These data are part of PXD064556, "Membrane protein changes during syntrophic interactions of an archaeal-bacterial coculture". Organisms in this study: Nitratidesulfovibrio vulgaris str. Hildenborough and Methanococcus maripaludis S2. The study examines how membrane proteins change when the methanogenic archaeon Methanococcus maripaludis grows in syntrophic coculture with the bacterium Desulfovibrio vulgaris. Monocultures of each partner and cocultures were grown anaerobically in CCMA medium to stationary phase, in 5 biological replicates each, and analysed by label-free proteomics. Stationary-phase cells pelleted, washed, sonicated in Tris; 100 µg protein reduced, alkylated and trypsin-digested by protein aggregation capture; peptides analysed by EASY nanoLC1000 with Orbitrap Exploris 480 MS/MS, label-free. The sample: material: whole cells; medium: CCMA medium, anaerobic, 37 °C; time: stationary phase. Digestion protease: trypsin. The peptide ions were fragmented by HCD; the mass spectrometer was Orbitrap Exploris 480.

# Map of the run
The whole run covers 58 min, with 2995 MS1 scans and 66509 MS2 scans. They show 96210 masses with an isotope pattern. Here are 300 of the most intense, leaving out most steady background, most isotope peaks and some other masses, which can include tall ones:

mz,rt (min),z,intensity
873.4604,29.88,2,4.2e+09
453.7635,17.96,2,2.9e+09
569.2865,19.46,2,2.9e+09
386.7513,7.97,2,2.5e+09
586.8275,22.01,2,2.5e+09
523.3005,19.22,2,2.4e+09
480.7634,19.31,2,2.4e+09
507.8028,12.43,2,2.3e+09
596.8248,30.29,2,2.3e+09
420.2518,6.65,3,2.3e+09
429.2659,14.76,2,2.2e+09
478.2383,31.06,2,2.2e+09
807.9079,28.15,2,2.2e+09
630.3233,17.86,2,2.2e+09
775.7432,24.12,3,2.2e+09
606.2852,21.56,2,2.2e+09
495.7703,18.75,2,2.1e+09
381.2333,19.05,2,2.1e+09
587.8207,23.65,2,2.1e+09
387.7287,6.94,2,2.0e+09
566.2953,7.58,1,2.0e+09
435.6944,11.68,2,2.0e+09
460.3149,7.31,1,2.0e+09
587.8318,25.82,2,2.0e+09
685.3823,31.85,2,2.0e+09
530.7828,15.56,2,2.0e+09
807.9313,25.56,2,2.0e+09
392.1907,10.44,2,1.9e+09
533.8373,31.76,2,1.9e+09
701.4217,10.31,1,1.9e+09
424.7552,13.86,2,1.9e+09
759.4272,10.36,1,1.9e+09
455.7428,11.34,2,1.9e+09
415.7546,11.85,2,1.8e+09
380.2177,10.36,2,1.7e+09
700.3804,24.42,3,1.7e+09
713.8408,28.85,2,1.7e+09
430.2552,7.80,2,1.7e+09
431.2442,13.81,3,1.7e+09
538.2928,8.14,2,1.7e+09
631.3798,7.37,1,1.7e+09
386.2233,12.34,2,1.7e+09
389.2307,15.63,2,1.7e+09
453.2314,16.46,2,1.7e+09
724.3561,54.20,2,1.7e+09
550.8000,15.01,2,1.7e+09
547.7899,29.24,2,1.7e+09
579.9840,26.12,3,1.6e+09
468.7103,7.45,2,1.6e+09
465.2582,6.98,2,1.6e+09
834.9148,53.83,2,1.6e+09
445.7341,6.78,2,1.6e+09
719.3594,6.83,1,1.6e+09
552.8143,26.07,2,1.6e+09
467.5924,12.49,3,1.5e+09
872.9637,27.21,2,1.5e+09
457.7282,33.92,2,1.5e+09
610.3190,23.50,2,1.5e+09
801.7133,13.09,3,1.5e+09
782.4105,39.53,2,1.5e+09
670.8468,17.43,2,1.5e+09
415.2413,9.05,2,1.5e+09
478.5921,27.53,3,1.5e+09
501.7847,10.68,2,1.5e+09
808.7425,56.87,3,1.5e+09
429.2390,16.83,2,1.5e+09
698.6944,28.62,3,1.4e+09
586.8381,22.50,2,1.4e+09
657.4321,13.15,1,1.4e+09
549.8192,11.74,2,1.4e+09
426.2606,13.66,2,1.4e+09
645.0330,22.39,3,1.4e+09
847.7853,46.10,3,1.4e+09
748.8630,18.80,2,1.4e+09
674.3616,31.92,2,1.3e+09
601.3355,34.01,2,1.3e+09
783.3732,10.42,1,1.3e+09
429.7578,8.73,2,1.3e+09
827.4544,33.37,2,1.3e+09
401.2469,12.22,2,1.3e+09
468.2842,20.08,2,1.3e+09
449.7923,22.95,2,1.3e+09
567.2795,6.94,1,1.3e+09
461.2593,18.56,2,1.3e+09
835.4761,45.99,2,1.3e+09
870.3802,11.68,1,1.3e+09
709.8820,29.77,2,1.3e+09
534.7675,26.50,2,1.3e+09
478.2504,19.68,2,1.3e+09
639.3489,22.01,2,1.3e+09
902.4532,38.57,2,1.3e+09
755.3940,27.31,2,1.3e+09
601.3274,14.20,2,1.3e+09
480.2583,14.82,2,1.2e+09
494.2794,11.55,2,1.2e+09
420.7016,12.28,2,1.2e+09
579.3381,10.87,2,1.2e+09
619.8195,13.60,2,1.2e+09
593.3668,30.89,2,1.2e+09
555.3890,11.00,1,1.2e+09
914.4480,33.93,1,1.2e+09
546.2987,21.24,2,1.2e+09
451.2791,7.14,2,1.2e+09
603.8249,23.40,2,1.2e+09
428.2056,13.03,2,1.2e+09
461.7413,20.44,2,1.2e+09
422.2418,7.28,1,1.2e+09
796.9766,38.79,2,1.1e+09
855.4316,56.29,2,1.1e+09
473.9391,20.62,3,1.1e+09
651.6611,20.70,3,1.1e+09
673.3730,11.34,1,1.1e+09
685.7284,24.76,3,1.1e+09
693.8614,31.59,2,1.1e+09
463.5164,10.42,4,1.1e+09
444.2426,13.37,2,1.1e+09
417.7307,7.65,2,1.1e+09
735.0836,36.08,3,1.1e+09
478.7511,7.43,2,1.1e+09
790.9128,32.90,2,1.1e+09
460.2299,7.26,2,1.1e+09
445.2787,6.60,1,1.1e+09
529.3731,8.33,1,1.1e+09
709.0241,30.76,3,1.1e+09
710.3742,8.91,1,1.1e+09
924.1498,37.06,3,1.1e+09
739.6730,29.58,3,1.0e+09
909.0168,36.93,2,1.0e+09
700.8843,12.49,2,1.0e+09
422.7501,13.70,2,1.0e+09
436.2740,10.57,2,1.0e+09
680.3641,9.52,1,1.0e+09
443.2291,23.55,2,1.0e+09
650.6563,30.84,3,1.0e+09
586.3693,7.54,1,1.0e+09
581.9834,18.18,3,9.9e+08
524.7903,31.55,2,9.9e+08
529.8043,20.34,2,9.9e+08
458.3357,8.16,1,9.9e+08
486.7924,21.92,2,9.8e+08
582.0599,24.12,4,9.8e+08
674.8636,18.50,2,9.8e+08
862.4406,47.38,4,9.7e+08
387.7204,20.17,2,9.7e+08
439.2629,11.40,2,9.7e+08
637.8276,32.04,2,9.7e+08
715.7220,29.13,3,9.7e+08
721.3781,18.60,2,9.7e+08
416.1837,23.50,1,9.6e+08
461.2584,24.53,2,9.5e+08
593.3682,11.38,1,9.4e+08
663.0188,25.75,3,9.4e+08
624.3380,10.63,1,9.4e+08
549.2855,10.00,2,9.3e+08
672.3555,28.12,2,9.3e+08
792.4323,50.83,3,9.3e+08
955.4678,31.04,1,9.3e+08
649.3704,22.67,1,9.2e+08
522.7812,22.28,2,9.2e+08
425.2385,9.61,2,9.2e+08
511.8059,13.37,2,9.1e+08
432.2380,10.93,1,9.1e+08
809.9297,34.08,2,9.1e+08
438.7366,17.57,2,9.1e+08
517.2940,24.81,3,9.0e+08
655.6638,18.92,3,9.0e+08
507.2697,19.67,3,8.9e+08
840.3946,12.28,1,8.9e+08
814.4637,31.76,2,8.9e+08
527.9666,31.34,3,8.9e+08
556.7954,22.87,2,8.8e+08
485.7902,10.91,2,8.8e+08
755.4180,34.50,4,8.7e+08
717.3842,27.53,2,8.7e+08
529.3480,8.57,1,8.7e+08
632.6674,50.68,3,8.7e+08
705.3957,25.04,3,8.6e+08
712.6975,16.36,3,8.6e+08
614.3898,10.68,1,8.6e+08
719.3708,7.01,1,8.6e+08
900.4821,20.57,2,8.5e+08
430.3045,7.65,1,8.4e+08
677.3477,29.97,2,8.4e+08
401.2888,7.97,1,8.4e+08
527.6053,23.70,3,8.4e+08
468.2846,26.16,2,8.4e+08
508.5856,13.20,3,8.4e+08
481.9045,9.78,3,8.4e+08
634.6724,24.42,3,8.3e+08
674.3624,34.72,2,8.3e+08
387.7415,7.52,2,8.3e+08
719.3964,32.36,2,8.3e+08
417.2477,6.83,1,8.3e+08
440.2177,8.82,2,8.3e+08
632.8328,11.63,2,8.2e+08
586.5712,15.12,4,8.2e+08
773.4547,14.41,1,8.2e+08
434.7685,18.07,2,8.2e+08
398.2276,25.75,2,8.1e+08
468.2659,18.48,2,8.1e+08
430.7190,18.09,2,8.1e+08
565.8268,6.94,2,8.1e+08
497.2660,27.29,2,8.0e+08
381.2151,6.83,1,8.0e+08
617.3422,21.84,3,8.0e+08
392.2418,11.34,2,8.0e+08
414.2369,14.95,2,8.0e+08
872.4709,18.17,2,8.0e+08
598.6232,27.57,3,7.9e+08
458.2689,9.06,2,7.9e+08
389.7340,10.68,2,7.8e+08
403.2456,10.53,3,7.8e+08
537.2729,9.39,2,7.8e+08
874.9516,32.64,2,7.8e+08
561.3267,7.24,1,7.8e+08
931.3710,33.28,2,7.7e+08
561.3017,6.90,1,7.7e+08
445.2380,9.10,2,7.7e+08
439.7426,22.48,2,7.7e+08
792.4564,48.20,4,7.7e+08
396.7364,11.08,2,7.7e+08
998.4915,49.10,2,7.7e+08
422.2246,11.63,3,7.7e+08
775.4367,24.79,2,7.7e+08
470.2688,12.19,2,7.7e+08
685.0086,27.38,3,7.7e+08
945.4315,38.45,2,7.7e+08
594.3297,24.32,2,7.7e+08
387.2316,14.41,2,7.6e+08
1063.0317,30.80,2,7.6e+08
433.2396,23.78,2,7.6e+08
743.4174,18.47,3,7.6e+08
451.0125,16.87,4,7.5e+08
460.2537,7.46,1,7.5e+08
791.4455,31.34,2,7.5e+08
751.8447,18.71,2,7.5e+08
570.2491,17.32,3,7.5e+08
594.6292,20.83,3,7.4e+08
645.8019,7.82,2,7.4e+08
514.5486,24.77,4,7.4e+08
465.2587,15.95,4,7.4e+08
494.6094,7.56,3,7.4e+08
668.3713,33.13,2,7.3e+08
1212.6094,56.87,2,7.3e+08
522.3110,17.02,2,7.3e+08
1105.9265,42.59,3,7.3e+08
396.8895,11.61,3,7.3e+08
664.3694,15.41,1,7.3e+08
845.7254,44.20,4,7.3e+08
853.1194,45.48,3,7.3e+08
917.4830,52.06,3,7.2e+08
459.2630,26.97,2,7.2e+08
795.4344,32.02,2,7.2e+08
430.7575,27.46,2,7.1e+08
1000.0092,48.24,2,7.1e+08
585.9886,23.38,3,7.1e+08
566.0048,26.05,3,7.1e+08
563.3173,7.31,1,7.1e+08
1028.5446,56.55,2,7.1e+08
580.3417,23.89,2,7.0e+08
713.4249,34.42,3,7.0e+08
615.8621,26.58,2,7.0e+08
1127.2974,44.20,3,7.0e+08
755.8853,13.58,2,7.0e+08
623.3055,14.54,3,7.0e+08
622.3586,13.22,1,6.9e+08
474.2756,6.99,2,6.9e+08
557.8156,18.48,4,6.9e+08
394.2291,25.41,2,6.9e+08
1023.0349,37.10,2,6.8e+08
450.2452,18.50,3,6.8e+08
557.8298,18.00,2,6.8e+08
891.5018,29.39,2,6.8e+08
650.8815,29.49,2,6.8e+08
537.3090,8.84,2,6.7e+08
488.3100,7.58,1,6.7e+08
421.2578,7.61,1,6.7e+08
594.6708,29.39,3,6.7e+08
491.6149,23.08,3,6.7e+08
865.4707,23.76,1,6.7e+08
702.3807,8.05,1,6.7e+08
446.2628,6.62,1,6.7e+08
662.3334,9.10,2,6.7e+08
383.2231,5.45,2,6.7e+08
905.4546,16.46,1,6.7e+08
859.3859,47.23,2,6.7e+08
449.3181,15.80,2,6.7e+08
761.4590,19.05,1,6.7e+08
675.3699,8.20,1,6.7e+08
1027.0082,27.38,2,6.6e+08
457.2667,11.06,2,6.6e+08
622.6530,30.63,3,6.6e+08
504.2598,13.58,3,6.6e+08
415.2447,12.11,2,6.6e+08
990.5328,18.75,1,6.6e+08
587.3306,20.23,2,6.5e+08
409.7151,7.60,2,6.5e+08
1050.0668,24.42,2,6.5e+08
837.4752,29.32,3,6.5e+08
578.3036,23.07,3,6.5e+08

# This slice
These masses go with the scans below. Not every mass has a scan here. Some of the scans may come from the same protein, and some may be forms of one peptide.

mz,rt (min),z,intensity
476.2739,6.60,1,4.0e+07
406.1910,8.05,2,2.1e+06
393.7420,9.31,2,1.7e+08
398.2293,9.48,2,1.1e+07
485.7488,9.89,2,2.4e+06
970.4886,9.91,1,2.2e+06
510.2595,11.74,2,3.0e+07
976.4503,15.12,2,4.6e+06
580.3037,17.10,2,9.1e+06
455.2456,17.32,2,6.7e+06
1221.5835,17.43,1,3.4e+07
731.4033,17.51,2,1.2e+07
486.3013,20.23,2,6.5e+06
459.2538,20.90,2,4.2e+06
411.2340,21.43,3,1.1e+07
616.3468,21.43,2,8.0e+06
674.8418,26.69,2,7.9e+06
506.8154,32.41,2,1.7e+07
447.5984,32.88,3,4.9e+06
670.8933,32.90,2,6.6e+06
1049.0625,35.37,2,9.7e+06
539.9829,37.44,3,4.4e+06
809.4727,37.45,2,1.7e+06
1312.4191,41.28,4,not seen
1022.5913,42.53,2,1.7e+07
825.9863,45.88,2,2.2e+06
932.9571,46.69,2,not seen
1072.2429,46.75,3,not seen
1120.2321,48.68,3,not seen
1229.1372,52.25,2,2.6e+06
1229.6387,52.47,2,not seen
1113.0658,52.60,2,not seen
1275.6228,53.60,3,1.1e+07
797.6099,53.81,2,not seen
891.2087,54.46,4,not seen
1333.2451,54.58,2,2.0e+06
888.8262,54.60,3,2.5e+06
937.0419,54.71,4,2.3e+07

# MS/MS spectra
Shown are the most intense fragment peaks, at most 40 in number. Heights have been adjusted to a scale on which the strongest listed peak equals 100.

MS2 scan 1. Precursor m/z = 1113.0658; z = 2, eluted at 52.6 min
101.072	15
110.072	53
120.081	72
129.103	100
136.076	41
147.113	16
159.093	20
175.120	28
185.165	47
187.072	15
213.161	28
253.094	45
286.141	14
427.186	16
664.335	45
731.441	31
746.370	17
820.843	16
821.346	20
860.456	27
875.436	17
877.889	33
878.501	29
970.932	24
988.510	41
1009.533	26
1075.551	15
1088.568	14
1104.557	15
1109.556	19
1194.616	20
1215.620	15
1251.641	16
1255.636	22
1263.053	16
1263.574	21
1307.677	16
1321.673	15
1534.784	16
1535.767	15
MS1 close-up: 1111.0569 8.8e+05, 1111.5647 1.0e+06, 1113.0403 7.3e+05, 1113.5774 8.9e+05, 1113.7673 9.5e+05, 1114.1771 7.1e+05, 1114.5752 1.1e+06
Fragment assignments: no assignments
Top hit: unknown

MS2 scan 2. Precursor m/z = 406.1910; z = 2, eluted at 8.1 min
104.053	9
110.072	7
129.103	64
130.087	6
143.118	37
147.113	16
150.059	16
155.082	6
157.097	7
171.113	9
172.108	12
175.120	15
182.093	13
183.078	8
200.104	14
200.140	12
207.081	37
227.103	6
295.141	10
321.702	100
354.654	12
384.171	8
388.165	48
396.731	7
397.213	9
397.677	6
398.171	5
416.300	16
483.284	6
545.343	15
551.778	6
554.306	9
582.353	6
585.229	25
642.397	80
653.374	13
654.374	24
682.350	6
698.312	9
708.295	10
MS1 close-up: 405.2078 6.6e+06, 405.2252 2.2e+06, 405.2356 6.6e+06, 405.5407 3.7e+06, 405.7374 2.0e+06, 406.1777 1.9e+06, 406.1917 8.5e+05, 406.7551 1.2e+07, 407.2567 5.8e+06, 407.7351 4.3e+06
Fragment assignments: no assignments
Top hit: unassigned

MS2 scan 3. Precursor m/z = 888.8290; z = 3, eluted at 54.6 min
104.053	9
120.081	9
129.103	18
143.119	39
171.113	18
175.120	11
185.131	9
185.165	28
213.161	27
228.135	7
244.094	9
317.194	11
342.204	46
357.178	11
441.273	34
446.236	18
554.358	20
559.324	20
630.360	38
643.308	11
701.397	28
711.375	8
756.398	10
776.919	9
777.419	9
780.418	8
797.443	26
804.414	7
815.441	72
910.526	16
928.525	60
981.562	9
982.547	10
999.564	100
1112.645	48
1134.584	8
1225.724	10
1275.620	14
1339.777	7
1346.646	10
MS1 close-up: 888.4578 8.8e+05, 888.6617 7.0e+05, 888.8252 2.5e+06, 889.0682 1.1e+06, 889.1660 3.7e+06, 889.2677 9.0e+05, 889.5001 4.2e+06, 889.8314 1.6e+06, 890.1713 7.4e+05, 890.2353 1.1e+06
Fragment assignments:
175.120 → y1 +R
317.194 → y3 +AA
446.236 → y4 +E
559.324 → y5 +I
630.360 → y6 +A
701.397 → y7 +A
815.441 → y8 +N
928.525 → y9 +L
999.564 → y10 +A
1112.645 → y11 +L
1225.724 → y12 +L
1339.777 → y13 +N
213.161 → b2 +VI
342.204 → b3 +E
441.273 → b4 +V
554.358 → b5 +I
797.443 → b7 +NE
910.526 → b8 +I
981.562 → b9 +A
780.418 → b7-NH3
185.165 → a2
228.135 → int. IN
244.094 → int. NE
357.178 → int. INE
Top hit: VIEVINEIADQTNLLALNAAIEAAR
Match probability: 0.99
Could also be: none

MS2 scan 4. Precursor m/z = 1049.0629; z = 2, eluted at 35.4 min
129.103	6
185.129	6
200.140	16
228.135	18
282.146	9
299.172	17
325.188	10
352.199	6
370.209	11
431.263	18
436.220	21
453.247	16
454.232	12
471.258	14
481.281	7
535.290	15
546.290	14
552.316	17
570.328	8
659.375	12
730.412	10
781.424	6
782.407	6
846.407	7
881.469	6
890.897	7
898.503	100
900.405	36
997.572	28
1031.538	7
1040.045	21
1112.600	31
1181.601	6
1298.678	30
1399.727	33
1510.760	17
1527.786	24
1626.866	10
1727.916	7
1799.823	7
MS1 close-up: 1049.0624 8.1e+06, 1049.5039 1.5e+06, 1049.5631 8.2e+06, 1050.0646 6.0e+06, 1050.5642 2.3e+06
Fragment assignments:
431.263 → y4
546.290 → y5 +D
659.375 → y6 +L
730.412 → y7 +A
898.503 → y9 +PA
997.572 → y10 +V
1112.600 → y11 +D
1298.678 → y12 +W
1399.727 → y13 +T
1527.786 → y14 +Q
1626.866 → y15 +V
1727.916 → y16 +T
228.135 → b2 +QV
299.172 → b3 +A
370.209 → b4 +A
471.258 → b5 +T
570.328 → b6 +V
129.103 → y1-H2O
881.469 → y9-NH3
1510.760 → y14-NH3
282.146 → b3-NH3
352.199 → b4-H2O
453.247 → b5-H2O
454.232 → b5-NH3
552.316 → b6-H2O
781.424 → b8-H2O
782.407 → b8-NH3
1181.601 → b11-H2O
200.140 → a2
1040.045 → precursor-H2O^2+
185.129 → int. AL
Top hit: QVAATVQTWDVPAALDGNIK
Match probability: 0.99
Could also be: none

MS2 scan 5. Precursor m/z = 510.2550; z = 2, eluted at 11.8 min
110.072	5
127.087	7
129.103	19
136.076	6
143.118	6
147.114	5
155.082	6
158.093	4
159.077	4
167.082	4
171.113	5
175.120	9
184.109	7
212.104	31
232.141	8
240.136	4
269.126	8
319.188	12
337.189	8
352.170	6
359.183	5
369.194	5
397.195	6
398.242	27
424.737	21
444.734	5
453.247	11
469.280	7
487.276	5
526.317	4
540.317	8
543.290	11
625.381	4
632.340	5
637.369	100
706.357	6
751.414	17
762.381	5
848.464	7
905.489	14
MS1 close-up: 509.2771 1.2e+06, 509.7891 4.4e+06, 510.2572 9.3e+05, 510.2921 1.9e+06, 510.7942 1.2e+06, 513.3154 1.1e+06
Fragment assignments:
175.120 → y1 +R
543.290 → y5
706.357 → y6 +Y
158.093 → a2
136.076 → Y immonium
Top hit: NAQYPGVDR
Match probability: 0.65
Could also be: none

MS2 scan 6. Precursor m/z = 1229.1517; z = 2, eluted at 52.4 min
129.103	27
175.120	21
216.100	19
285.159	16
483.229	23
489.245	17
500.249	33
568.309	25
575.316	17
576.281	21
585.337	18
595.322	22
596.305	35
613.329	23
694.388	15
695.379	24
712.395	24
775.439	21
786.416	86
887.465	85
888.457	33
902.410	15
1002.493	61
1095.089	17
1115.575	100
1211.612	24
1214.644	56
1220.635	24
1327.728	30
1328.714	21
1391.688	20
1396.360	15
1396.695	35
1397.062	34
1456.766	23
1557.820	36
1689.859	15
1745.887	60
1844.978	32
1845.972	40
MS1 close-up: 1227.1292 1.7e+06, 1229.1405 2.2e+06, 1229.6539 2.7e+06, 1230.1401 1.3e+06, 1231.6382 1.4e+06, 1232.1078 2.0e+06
Fragment assignments:
175.120 → y1 +R
489.245 → y4 +GEQ
576.281 → y5 +S
786.416 → y7 +PL
887.465 → y8 +T
1002.493 → y9 +D
1115.575 → y10 +L
1214.644 → y11 +V
1327.728 → y12 +L
1456.766 → y13 +E
1557.820 → y14 +T
1745.887 → y16 +GM
216.100 → b2 +NT
500.249 → b5 +LNG
613.329 → b6 +I
712.395 → b7 +V
483.229 → b5-NH3
595.322 → b6-H2O
596.305 → b6-NH3
694.388 → b7-H2O
695.379 → b7-NH3
585.337 → a6
1220.635 → precursor-NH3^2+
285.159 → int. LNG
Top hit: NTLNGIVGMTELVLDTPLSGEQR
Match probability: 0.99
Could also be: none

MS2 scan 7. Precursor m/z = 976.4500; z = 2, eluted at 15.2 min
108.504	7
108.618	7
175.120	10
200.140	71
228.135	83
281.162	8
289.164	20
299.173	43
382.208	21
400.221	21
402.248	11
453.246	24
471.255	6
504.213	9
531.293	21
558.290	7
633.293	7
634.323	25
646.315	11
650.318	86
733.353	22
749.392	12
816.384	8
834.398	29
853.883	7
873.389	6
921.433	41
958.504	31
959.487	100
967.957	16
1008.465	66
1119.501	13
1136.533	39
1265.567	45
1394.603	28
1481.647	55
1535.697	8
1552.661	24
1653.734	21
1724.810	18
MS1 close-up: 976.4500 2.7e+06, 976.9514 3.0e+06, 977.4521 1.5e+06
Fragment assignments:
175.120 → y1 +R
289.164 → y2 +N
402.248 → y3 +I
531.293 → y4 +E
646.315 → y5 +D
733.353 → y6 +S
834.398 → y7 +T
921.433 → y8 +S
1008.465 → y9 +S
1136.533 → y10 +Q
1265.567 → y11 +Q(+0.98)
633.293 → y11^2+
1394.603 → y12 +E
1481.647 → y13 +S
1653.734 → y15 +TA
228.135 → b2 +NI
299.173 → b3 +A
400.221 → b4 +T
471.255 → b5 +A
558.290 → b6 +S
816.384 → b8 +EQ(+0.98)
1119.501 → y10-NH3
853.883 → y16-H2O^2+
281.162 → b3-H2O
382.208 → b4-H2O
453.246 → b5-H2O
200.140 → a2
Top hit: NIATASEQ(+0.98)QSSTSDEINR
Match probability: 0.99
Could also be: none

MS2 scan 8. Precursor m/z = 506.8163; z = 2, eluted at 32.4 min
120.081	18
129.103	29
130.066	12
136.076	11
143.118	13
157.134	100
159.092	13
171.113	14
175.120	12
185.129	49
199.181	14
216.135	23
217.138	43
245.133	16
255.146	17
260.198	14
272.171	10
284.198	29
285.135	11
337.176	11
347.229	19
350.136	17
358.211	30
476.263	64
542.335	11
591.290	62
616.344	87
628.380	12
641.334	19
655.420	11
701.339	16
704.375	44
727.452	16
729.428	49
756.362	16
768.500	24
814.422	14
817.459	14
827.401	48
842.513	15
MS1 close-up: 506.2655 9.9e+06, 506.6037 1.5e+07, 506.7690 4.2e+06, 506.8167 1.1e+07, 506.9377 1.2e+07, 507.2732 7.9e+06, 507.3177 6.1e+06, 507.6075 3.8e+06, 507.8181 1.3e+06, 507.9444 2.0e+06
Fragment assignments:
768.500 → y7
245.133 → b2 +MI
358.211 → b3 +L
542.335 → b5 +LA
655.420 → b6 +L
129.103 → y1-H2O
217.138 → a2
Top hit: MILLALPNK
Match probability: 0.75
Could also be: GLLLGALAER - 0.10
The evidence is split between these peptides.
Apparently also in the isolation window: SKGANGWLLDGFPR (3+, m/z 506.60): y1 175.120, b2 216.135, y2 272.171, y4 476.263, y5 591.290, b7 701.339, y6 704.375, b8 814.422, y7 817.459

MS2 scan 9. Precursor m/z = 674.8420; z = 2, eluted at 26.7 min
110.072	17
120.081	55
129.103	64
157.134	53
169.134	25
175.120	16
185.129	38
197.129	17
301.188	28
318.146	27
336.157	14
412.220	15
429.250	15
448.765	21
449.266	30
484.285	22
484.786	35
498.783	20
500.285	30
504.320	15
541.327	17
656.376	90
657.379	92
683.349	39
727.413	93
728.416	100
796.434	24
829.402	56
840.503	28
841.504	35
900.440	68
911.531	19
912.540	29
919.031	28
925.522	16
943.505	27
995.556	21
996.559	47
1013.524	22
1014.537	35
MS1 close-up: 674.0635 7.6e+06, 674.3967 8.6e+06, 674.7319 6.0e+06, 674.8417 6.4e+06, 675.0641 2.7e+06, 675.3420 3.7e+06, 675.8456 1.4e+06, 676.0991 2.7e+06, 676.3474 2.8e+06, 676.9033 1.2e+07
Fragment assignments:
175.120 → y1 +R
829.402 → y7
900.440 → y8 +A
1013.524 → y9 +L
336.157 → b3 +TSF
318.146 → b3-H2O
110.072 → H immonium
120.081 → F immonium
Top hit: TSFLAGMSHEIR
Match probability: 0.90
Could also be: none

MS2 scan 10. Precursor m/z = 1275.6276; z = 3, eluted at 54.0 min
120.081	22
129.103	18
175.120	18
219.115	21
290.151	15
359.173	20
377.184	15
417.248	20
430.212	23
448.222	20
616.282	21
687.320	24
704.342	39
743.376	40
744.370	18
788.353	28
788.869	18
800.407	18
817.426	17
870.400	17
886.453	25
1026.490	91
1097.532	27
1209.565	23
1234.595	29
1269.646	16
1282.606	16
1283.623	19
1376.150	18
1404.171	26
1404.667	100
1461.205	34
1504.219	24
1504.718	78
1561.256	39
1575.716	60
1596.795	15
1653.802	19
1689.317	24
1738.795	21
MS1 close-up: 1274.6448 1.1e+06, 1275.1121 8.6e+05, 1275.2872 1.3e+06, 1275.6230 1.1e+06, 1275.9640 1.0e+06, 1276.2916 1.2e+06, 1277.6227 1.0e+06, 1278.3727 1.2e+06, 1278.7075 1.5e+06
Fragment assignments: no assignments
Top hit: not identified
Seems to contain ions of: FAASAANALSIGSVFYMSALLYPEDHAPGEPNDLER (3+, m/z 1275.29): y1 175.120, b2 219.115, b3 290.151, b4 377.184, y3 417.248, b5 448.222, b9 817.426, y9 1026.490

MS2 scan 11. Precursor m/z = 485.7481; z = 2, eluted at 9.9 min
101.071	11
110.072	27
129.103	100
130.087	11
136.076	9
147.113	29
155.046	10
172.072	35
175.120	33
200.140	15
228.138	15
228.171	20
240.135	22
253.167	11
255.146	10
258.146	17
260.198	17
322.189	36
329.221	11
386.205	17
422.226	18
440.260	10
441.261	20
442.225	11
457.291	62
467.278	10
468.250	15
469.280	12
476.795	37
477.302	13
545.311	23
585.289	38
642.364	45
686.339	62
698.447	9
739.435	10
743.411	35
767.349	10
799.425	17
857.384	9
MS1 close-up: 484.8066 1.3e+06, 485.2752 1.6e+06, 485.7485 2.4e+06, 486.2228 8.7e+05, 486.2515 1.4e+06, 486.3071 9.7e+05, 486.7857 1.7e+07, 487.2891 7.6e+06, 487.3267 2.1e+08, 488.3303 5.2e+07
Fragment assignments:
147.113 → y1 +K
422.226 → y4 +STS
585.289 → y5 +Y
686.339 → y6 +T
799.425 → y7 +I
172.072 → b2 +GN
386.205 → b4 +IT
129.103 → y1-H2O
130.087 → y1-NH3
155.046 → b2-NH3
136.076 → Y immonium
Top hit: GNITYSTSK
Match probability: 0.99
Could also be: none

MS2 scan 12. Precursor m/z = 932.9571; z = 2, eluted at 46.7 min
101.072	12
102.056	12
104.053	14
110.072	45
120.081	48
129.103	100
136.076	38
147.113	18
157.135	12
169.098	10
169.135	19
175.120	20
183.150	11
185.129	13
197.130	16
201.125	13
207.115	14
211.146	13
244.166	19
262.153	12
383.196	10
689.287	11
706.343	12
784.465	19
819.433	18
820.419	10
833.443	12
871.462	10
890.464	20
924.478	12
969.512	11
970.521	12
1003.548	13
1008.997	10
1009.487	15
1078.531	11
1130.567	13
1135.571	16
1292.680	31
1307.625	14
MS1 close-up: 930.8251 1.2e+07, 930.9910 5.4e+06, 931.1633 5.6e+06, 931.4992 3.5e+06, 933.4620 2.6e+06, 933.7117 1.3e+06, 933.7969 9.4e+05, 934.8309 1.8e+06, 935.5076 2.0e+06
Fragment assignments: no assignments
Top hit: no reliable match

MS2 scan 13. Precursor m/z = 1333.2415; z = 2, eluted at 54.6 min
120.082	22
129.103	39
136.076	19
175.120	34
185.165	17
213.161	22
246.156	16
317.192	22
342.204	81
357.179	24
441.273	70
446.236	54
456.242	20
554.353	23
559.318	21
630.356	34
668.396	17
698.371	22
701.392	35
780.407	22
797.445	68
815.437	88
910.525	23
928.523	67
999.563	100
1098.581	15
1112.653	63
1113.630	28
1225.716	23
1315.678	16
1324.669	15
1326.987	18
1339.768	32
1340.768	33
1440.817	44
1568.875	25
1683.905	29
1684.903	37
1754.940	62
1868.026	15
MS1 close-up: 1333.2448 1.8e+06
Fragment assignments:
175.120 → y1 +R
246.156 → y2 +A
317.192 → y3 +A
446.236 → y4 +E
559.318 → y5 +I
630.356 → y6 +A
701.392 → y7 +A
815.437 → y8 +N
928.523 → y9 +L
999.563 → y10 +A
1112.653 → y11 +L
1225.716 → y12 +L
1339.768 → y13 +N
1440.817 → y14 +T
1568.875 → y15 +Q
1683.905 → y16 +D
1754.940 → y17 +A
1868.026 → y18 +I
213.161 → b2 +VI
342.204 → b3 +E
441.273 → b4 +V
554.353 → b5 +I
668.396 → b6 +N
797.445 → b7 +E
910.525 → b8 +I
780.407 → b7-NH3
185.165 → a2
357.179 → int. INE
456.242 → int. EVIN
1340.768 → y13 isotope
1684.903 → y16 isotope
Top hit: VIEVINEIADQTNLLALNAAIEAAR at M+1
Match probability: 0.99
Could also be: none

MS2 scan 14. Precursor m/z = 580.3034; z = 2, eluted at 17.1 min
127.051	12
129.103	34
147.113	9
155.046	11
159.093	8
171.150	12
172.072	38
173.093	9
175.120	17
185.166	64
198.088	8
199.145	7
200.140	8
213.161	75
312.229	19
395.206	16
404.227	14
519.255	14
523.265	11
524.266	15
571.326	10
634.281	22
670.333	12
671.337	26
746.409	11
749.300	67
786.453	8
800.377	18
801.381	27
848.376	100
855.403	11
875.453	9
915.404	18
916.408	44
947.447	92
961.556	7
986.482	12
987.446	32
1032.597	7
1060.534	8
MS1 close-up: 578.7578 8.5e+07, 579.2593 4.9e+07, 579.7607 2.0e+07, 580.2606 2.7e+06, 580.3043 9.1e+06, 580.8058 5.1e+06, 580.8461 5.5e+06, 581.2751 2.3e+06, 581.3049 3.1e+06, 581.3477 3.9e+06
Fragment assignments:
175.120 → y1 +R
404.227 → y4 +ATG
519.255 → y5 +D
634.281 → y6 +D
848.376 → y8 +VD
947.447 → y9 +V
1060.534 → y10 +L
213.161 → b2 +VL
312.229 → b3 +V
185.166 → a2
171.150 → int. VV-CO
173.093 → int. AT
199.145 → int. VV
Top hit: VLVVDDDATGR
Match probability: 0.99
Could also be: none

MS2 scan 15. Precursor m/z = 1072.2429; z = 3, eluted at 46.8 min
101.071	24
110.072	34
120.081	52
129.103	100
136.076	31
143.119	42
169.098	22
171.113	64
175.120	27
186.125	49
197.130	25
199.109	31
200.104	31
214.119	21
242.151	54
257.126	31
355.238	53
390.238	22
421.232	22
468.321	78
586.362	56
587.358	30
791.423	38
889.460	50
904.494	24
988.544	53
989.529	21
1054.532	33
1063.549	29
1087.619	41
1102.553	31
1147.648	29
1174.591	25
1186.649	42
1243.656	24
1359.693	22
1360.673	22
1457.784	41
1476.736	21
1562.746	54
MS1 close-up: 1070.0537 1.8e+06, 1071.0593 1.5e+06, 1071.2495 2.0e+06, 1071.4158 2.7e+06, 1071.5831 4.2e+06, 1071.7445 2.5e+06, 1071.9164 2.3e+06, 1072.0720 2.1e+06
Fragment assignments: no assignments
Top hit: no peptide assigned

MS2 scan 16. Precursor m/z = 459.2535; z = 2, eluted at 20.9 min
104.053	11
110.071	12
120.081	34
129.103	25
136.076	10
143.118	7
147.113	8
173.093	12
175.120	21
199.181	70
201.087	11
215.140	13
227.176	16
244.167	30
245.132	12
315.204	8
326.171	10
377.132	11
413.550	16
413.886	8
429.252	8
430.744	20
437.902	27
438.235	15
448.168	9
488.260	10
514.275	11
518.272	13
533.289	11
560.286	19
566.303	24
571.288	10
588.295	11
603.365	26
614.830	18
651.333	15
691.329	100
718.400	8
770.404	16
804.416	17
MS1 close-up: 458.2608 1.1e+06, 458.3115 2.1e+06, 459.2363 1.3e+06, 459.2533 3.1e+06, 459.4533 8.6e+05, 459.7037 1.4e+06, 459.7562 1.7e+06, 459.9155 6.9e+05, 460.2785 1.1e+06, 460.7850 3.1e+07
Fragment assignments:
147.113 → y1 +K
244.167 → y2 +P
315.204 → y3 +A
429.252 → y4 +N
560.286 → y5 +M
691.329 → y6 +M
804.416 → y7 +I
227.176 → b2 +LI
129.103 → y1-H2O
199.181 → a2
377.132 → int. MMN
448.168 → int. MMNA
104.053 → M immonium
Top hit: LIMMNAPK
Match probability: 0.99
Could also be: none

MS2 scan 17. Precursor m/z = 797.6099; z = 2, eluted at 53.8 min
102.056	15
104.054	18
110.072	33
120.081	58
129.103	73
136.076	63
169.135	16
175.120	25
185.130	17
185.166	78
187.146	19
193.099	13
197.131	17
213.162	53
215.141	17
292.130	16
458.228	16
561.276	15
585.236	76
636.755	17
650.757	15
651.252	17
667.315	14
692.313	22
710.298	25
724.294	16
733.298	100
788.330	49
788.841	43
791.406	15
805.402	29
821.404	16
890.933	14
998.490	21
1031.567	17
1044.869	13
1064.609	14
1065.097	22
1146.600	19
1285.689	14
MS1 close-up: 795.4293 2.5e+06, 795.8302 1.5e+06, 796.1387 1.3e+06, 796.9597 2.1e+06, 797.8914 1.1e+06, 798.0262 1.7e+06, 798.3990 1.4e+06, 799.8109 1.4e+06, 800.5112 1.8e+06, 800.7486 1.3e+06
Fragment assignments: no assignments
Top hit: none found

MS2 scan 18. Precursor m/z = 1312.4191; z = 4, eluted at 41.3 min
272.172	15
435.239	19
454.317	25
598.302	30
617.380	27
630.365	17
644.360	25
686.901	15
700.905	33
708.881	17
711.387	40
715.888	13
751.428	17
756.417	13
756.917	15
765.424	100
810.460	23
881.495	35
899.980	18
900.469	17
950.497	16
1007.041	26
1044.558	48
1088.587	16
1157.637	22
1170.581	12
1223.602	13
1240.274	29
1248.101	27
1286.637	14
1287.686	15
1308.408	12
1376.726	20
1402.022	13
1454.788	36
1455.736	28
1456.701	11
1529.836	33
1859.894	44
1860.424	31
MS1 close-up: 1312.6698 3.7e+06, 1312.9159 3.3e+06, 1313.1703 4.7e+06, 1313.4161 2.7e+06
Fragment assignments: no assignments
Top hit: no peptide assigned

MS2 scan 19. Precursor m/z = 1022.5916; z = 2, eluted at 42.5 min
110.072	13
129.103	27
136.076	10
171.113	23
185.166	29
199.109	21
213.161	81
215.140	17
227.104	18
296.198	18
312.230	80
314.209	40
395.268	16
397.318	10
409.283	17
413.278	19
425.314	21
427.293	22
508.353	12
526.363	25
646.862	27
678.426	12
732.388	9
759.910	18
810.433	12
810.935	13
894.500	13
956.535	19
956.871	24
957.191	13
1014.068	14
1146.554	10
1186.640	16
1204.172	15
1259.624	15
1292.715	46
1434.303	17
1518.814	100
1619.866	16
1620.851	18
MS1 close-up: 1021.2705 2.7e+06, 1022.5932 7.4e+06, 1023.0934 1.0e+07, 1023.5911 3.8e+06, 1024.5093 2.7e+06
Fragment assignments:
678.426 → y6
894.500 → y8 +TD
1292.715 → y12
646.862 → y12^2+
1518.814 → y14 +PE
759.910 → y14^2+
1619.866 → y15 +T
810.433 → y15^2+
213.161 → b2 +LV
312.230 → b3 +V
425.314 → b4 +L
526.363 → b5 +T
129.103 → y1-H2O
427.293 → y4-NH3
508.353 → b5-H2O
185.166 → a2
397.318 → a4
1014.068 → precursor-NH3^2+
171.113 → int. TP-CO
199.109 → int. TP
215.140 → int. LT
227.104 → int. PE
296.198 → int. VLT-H2O
314.209 → int. VLT
413.278 → int. VVLT
136.076 → Y immonium
810.935 → y15^2+ isotope
Top hit: LVVLTPEPTSLTDAYALIK
Match probability: 0.90
Could also be: none

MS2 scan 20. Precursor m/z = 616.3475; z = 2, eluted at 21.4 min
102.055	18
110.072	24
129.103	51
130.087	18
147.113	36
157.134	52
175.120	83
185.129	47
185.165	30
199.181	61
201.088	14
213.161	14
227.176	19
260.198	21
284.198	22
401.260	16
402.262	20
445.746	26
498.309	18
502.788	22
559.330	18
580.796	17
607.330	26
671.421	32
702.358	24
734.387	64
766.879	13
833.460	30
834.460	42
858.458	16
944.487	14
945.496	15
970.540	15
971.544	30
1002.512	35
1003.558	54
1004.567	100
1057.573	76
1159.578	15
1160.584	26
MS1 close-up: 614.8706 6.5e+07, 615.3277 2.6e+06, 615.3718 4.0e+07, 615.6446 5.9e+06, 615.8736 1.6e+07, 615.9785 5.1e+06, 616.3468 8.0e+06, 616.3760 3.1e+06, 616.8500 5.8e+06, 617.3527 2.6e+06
Fragment assignments:
175.120 → y1 +R
734.387 → y6
445.746 → y7^2+ +R
213.161 → b2 +LV
498.309 → b4 +ER
1057.573 → b9
1002.512 → y8-NH3
185.165 → a2
102.055 → E immonium
Top hit: LVERPFSLDR
Match probability: 0.90
Could also be: none

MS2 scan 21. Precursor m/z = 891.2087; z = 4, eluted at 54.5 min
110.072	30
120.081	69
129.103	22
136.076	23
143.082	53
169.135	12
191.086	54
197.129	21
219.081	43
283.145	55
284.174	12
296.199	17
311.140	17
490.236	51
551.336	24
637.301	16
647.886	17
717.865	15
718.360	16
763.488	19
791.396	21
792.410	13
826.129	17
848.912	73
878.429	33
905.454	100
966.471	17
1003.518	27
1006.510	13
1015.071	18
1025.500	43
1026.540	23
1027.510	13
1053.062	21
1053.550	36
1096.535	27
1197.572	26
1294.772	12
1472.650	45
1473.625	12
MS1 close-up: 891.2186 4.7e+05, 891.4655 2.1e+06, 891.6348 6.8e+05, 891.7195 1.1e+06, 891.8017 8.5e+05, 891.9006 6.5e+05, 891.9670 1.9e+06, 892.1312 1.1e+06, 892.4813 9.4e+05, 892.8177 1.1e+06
Fragment assignments:
791.396 → y7
878.429 → y8 +S
1025.500 → y9 +F
1096.535 → y10 +A
1026.540 → y28^3+
717.865 → b14^2+
848.912 → b16^2+ +FD
905.454 → b17^2+ +I
1003.518 → b19^2+ +PV
143.082 → int. AA
169.135 → int. PV-CO
197.129 → int. PV
296.199 → int. PVV
110.072 → H immonium
120.081 → F immonium
Top hit: RGDGVDAAHVITNQFDIPVVFLTAFSDEATLSR
Match probability: 0.90
Could also be: none

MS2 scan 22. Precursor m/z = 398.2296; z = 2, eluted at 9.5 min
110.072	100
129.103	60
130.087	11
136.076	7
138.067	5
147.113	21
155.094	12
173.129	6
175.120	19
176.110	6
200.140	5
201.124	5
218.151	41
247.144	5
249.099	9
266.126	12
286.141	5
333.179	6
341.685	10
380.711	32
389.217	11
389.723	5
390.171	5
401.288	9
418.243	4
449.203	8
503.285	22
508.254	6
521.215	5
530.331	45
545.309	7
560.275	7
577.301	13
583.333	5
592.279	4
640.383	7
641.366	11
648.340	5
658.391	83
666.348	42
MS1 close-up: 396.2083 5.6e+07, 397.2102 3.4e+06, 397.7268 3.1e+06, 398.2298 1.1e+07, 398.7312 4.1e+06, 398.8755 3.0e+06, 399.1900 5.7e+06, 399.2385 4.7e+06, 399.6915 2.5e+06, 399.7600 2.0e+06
Fragment assignments:
147.113 → y1 +K
218.151 → y2 +A
333.179 → y3 +D
503.285 → y5 +GL
666.348 → y6 +Y
577.301 → b5
648.340 → b6 +A
129.103 → y1-H2O
130.087 → y1-NH3
200.140 → y2-H2O
201.124 → y2-NH3
560.275 → b5-NH3
389.217 → precursor-NH3^2+
286.141 → int. GLD
449.203 → int. YGLD
136.076 → Y immonium
Top hit: KYGLDAK at M+1
Match probability: 0.90
Could also be: none

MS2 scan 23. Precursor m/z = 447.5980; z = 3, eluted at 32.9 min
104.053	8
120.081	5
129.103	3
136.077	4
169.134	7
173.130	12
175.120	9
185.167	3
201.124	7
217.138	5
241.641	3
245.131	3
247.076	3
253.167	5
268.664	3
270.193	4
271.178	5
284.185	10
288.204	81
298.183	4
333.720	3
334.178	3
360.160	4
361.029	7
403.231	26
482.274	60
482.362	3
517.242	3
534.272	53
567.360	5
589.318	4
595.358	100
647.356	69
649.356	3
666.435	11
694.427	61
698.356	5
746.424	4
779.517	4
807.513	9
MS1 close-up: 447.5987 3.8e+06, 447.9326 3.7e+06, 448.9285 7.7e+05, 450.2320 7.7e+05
Fragment assignments:
175.120 → y1 +R
288.204 → y2 +I
403.231 → y3 +D
534.272 → y4 +M
647.356 → y5 +L
746.424 → y6 +V
270.193 → b2 +LR
482.274 → b4 +PD
241.641 → b4^2+
595.358 → b5 +L
298.183 → b5^2+
694.427 → b6 +V
807.513 → b7 +L
271.178 → y2-NH3
517.242 → y4-NH3
253.167 → b2-NH3
567.360 → a5
666.435 → a6
779.517 → a7
217.138 → int. LM-CO
245.131 → int. LM
247.076 → int. MD
360.160 → int. LMD
104.053 → M immonium
Top hit: LRPDLVLMDIR
Match probability: 0.99
Could also be: none

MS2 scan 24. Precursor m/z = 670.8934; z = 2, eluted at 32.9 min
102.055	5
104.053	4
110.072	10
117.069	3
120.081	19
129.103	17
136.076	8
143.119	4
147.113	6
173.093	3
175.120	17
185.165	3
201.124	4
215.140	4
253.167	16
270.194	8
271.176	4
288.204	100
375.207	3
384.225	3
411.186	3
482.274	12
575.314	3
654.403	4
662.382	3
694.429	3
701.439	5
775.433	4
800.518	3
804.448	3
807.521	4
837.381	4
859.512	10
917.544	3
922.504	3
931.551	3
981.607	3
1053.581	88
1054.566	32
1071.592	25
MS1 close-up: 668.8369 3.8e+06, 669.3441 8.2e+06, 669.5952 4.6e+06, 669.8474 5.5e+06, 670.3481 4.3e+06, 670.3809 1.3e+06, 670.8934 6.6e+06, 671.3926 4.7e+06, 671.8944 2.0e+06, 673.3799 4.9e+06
The same neutral mass as scan 23, at another charge and at about the same time. The peaks in common include scan 23's b2, b4, b6, b7, y1 and y2.
Fragment assignments:
175.120 → y1 +R
288.204 → y2 +I
859.512 → y7
1071.592 → y9 +PD
270.194 → b2 +LR
482.274 → b4 +PD
694.429 → b6 +LV
807.521 → b7 +L
1053.581 → b9 +MD
271.176 → y2-NH3
1054.566 → y9-NH3
253.167 → b2-NH3
662.382 → precursor-NH3^2+
104.053 → M immonium
Top hit: LRPDLVLMDIR
Match probability: 0.99
Could also be: none

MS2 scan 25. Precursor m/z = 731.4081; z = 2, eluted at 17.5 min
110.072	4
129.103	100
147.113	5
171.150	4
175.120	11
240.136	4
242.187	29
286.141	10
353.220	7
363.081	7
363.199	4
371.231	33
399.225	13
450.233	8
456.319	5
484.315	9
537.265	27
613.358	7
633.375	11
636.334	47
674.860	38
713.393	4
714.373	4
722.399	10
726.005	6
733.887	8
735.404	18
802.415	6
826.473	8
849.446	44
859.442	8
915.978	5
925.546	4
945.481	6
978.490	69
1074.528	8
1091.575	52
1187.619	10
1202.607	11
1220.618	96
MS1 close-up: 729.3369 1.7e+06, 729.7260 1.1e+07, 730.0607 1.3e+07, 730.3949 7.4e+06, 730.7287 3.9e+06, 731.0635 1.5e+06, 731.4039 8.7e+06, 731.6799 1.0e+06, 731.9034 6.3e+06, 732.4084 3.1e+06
Fragment assignments:
175.120 → y1 +R
363.199 → y3 +ST
450.233 → y4 +S
537.265 → y5 +S
636.334 → y6 +V
735.404 → y7 +V
849.446 → y8 +N
978.490 → y9 +E
1091.575 → y10 +I
1220.618 → y11 +E
674.860 → y12^2+ +K
242.187 → b2 +LK
371.231 → b3 +E
484.315 → b4 +I
613.358 → b5 +E
826.473 → b7 +NV
925.546 → b8 +V
1202.607 → y11-H2O
353.220 → b3-H2O
456.319 → a4
722.399 → precursor-H2O^2+
Top hit: LKEIENVVSSSTR
Match probability: 0.99
Could also be: none

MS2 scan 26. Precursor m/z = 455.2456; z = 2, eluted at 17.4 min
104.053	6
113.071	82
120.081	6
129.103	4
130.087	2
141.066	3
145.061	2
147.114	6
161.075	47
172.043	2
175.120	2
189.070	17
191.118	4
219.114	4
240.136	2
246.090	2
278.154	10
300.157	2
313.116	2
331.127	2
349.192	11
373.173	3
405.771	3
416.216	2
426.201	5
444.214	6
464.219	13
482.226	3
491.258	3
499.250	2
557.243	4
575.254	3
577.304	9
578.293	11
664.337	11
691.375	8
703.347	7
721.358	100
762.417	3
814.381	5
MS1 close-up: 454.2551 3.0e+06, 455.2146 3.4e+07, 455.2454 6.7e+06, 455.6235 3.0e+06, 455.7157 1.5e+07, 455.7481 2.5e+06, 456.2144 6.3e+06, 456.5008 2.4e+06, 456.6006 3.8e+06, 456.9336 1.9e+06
Fragment assignments:
175.120 → y1 +R
491.258 → y5
578.293 → y6 +S
691.375 → y7 +L
762.417 → y8 +A
219.114 → b2 +FA
577.304 → b6
664.337 → b7 +S
191.118 → a2
120.081 → F immonium
Top hit: FALSASSAR
Match probability: 0.90
Could also be: none
Apparently also in the isolation window: GMGSIDAMK (2+, m/z 455.21): y1 147.114, b2 189.070, b3 246.090, y2 278.154, y3 349.192, y4 464.219, y7 721.358

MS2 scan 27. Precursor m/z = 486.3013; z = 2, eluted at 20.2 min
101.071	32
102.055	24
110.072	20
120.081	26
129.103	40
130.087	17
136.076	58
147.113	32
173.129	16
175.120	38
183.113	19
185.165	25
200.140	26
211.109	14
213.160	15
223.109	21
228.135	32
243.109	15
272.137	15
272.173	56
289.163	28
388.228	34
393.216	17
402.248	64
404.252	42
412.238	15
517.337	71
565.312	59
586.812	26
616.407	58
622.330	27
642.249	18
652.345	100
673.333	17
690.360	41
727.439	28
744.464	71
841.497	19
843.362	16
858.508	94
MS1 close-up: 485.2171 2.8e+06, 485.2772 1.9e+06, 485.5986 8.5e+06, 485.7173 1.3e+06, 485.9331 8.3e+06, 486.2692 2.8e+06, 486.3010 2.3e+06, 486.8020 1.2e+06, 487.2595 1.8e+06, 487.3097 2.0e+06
Fragment assignments:
147.113 → y1 +K
404.252 → y4 +SGI
517.337 → y5 +L
616.407 → y6 +V
744.464 → y7 +Q
858.508 → y8 +N
228.135 → b2 +IN
129.103 → y1-H2O
130.087 → y1-NH3
727.439 → y7-NH3
211.109 → b2-NH3
200.140 → a2
101.071 → Q immonium
Top hit: INQVLSGIK
Match probability: 0.99
Could also be: none
Apparently also in the isolation window: KRFEELSYLNR (3+, m/z 485.60): y1 175.120, y2 289.163, y3 402.248, y4 565.312, y5 652.345, b5 690.360

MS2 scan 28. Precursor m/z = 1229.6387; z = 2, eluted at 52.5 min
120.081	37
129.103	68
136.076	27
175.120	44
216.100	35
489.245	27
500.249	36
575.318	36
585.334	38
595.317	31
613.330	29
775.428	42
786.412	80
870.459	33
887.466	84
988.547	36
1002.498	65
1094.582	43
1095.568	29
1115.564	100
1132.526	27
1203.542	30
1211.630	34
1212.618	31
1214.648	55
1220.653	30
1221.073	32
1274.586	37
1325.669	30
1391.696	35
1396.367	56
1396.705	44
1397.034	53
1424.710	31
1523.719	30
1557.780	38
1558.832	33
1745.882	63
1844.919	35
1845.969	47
Fragment assignments:
175.120 → y1 +R
489.245 → y4 +GEQ
786.412 → y7 +PLS
887.466 → y8 +T
1002.498 → y9 +D
1115.564 → y10 +L
1214.648 → y11 +V
1745.882 → y16
1844.919 → y17 +V
216.100 → b2 +NT
500.249 → b5 +LNG
613.330 → b6 +I
595.317 → b6-H2O
1325.669 → b13-NH3
1220.653 → precursor-NH3^2+
Top hit: NTLNGIVGMTELVLDTPLSGEQR at M+1
Match probability: 0.99
Could also be: none

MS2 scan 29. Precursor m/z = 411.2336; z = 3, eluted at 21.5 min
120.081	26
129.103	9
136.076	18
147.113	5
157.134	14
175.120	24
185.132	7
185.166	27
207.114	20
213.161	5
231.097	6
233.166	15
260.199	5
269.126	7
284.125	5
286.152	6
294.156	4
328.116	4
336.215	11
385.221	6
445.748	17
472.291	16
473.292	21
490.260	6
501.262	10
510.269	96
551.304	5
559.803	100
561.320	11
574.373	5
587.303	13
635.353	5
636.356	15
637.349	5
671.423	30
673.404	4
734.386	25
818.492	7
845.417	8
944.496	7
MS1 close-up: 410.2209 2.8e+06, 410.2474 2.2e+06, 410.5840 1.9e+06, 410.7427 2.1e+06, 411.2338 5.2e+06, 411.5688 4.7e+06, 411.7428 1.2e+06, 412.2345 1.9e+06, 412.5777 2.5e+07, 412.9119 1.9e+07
Same neutral mass as scan 20, at another charge and at about the same time. Shared peaks include that scan's b2, y1, y6 and y7^2+.
Fragment assignments:
175.120 → y1 +R
490.260 → y4 +SLD
734.386 → y6 +PF
445.748 → y7^2+ +R
510.269 → y8^2+ +E
559.803 → y9^2+ +V
213.161 → b2 +LV
385.221 → y3-H2O
501.262 → y8-H2O^2+
185.166 → a2
286.152 → int. ER
120.081 → F immonium
Top hit: LVERPFSLDR
Match probability: 0.99
Could also be: none

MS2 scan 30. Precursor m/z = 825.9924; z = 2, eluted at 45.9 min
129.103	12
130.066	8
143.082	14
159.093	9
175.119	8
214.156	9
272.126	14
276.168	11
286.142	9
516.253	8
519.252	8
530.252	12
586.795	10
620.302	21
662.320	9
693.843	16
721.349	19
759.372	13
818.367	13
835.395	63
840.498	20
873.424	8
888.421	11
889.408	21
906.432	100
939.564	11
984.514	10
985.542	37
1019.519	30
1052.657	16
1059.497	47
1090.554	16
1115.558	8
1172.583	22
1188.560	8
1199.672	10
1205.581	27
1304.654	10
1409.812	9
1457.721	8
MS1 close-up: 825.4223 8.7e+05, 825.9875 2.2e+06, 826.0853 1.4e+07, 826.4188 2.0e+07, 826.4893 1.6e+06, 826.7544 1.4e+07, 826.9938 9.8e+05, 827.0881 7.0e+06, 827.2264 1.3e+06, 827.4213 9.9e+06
Fragment assignments:
175.119 → y1 +R
840.498 → y8
939.564 → y9 +V
1052.657 → y10 +I
Top hit: SVLEGIIVPLAVVDAR
Match probability: 0.90
Could also be: none
Apparently also in the isolation window: AAEMEKVGGWIVDAIANTTNETR (3+, m/z 826.08): b2 143.082, b3 272.126, y2 276.168, y4 519.252, y5 620.302, y6 721.349, b7 759.372, y7 835.395, y8 906.432, b10 1059.497, y10 1090.554, b11 1172.583, y11 1205.581

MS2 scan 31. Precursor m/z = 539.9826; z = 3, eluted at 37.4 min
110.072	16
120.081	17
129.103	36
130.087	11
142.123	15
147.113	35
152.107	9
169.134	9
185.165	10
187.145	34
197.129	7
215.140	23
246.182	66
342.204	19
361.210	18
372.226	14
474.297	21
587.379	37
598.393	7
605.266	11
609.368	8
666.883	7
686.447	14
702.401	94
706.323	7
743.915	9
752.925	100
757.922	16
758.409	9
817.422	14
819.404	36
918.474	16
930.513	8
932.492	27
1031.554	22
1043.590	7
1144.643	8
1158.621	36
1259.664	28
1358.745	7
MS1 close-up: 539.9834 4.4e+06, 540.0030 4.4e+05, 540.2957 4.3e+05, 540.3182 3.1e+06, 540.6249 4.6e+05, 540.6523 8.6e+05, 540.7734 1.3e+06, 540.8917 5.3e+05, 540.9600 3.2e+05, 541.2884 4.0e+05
Fragment assignments:
147.113 → y1 +K
246.182 → y2 +V
361.210 → y3 +D
474.297 → y4 +L
587.379 → y5 +L
686.447 → y6 +V
609.368 → y10^2+
666.883 → y11^2+ +D
702.401 → y12^2+ +A
752.925 → y13^2+ +T
215.140 → b2 +LT
819.404 → b7
932.492 → b8 +L
1031.554 → b9 +V
1144.643 → b10 +L
129.103 → y1-H2O
130.087 → y1-NH3
743.915 → y13-H2O^2+
197.129 → b2-H2O
187.145 → a2
342.204 → int. LLD
120.081 → F immonium
Top hit: LTADRFDLVLLDVK
Match probability: 0.99
Could also be: none

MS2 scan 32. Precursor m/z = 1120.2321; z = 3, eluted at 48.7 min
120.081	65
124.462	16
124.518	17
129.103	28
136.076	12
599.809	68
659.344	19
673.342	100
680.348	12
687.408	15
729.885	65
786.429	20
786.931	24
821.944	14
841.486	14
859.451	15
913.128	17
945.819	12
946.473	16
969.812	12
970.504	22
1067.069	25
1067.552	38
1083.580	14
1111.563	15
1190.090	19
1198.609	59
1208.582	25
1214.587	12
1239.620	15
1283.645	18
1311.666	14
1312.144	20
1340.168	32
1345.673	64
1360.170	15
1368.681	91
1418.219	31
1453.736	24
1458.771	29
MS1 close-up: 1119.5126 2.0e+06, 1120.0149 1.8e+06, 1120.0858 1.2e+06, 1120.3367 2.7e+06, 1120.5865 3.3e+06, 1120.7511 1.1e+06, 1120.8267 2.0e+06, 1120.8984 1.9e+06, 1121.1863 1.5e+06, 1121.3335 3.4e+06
Fragment assignments: no assignments
Top hit: unassigned

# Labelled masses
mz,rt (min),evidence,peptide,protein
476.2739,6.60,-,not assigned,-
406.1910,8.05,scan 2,not assigned,-
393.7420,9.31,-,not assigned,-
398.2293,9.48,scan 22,KYGLDAK at M+1,-
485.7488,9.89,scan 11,GNITYSTSK,dcrA
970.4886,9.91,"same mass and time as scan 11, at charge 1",GNITYSTSK,dcrA
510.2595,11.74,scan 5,NAQYPGVDR (uncertain),"Sensory/regulatory protein RpfC (Q72E97), if the peptide is right"
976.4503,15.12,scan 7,NIATASEQ(+0.98)QSSTSDEINR,dcrA
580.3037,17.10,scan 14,VLVVDDDATGR,Sensory/regulatory protein RpfC (Q72E97)
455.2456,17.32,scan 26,FALSASSAR,Sensory/regulatory protein RpfC (Q72E97)
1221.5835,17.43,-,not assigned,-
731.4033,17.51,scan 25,LKEIENVVSSSTR,hisG
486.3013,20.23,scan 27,INQVLSGIK,hisG
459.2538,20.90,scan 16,LIMMNAPK,hisG
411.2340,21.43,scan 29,LVERPFSLDR,Sensory/regulatory protein RpfC (Q72E97)
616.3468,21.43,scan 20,LVERPFSLDR,Sensory/regulatory protein RpfC (Q72E97)
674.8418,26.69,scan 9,TSFLAGMSHEIR,Sensory/regulatory protein RpfC (Q72E97)
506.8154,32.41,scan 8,MILLALPNK (uncertain),"hisG, if the peptide is right"
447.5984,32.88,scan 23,LRPDLVLMDIR,Sensory/regulatory protein RpfC (Q72E97)
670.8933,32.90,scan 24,LRPDLVLMDIR,Sensory/regulatory protein RpfC (Q72E97)
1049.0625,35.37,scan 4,QVAATVQTWDVPAALDGNIK,Flagellar synthesis regulator FleN (Q726C3)
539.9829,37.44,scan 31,LTADRFDLVLLDVK,Sensory/regulatory protein RpfC (Q72E97)
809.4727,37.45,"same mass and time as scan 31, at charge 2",LTADRFDLVLLDVK,Sensory/regulatory protein RpfC (Q72E97)
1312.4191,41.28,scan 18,not assigned,-
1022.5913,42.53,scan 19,LVVLTPEPTSLTDAYALIK,Flagellar synthesis regulator FleN (Q726C3)
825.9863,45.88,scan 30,SVLEGIIVPLAVVDAR,dcrA
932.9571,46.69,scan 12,not assigned,-
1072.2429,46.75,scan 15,not assigned,-
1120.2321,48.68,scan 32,not assigned,-
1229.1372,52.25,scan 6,NTLNGIVGMTELVLDTPLSGEQR,Sensory/regulatory protein RpfC (Q72E97)
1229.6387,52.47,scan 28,NTLNGIVGMTELVLDTPLSGEQR at M+1,Sensory/regulatory protein RpfC (Q72E97)
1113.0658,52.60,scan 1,not assigned,-
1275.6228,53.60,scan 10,not assigned,-
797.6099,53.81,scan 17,not assigned,-
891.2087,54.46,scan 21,RGDGVDAAHVITNQFDIPVVFLTAFSDEATLSR,Sensory/regulatory protein RpfC (Q72E97)
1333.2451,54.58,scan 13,VIEVINEIADQTNLLALNAAIEAAR at M+1,dcrA
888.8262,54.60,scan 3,VIEVINEIADQTNLLALNAAIEAAR,dcrA
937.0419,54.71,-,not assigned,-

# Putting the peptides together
- Scans 3, 7, 11, 13 and 30: 4 peptides of Chemoreceptor protein A (dcrA, P35841, Nitratidesulfovibrio vulgaris). These scans cover residues 92-100, 265-280, 502-526 and 610-627 of its 669 residues.
- Scans 4 and 19: 2 peptides of Flagellar synthesis regulator FleN (DVU_3230, Q726C3, Nitratidesulfovibrio vulgaris). These scans cover residues 147-165 and 246-265 of its 275 residues.
- Scans 6, 9, 14, 20, 21, 23, 24, 26, 28, 29 and 31: 8 peptides of Sensory/regulatory protein RpfC (DVU_0681, Q72E97, Nitratidesulfovibrio vulgaris). These scans cover residues 47-57, 60-92, 143-177, 210-219, 411-421, 448-461 and 528-536 of its 667 residues. Scan 5 may belong here too.
- Scans 16, 25 and 27: 3 peptides of ATP phosphoribosyltransferase (hisG, P60807, Methanococcus maripaludis). These scans cover residues 171-183, 200-208 and 218-225 of its 288 residues. Scan 8 may belong here too.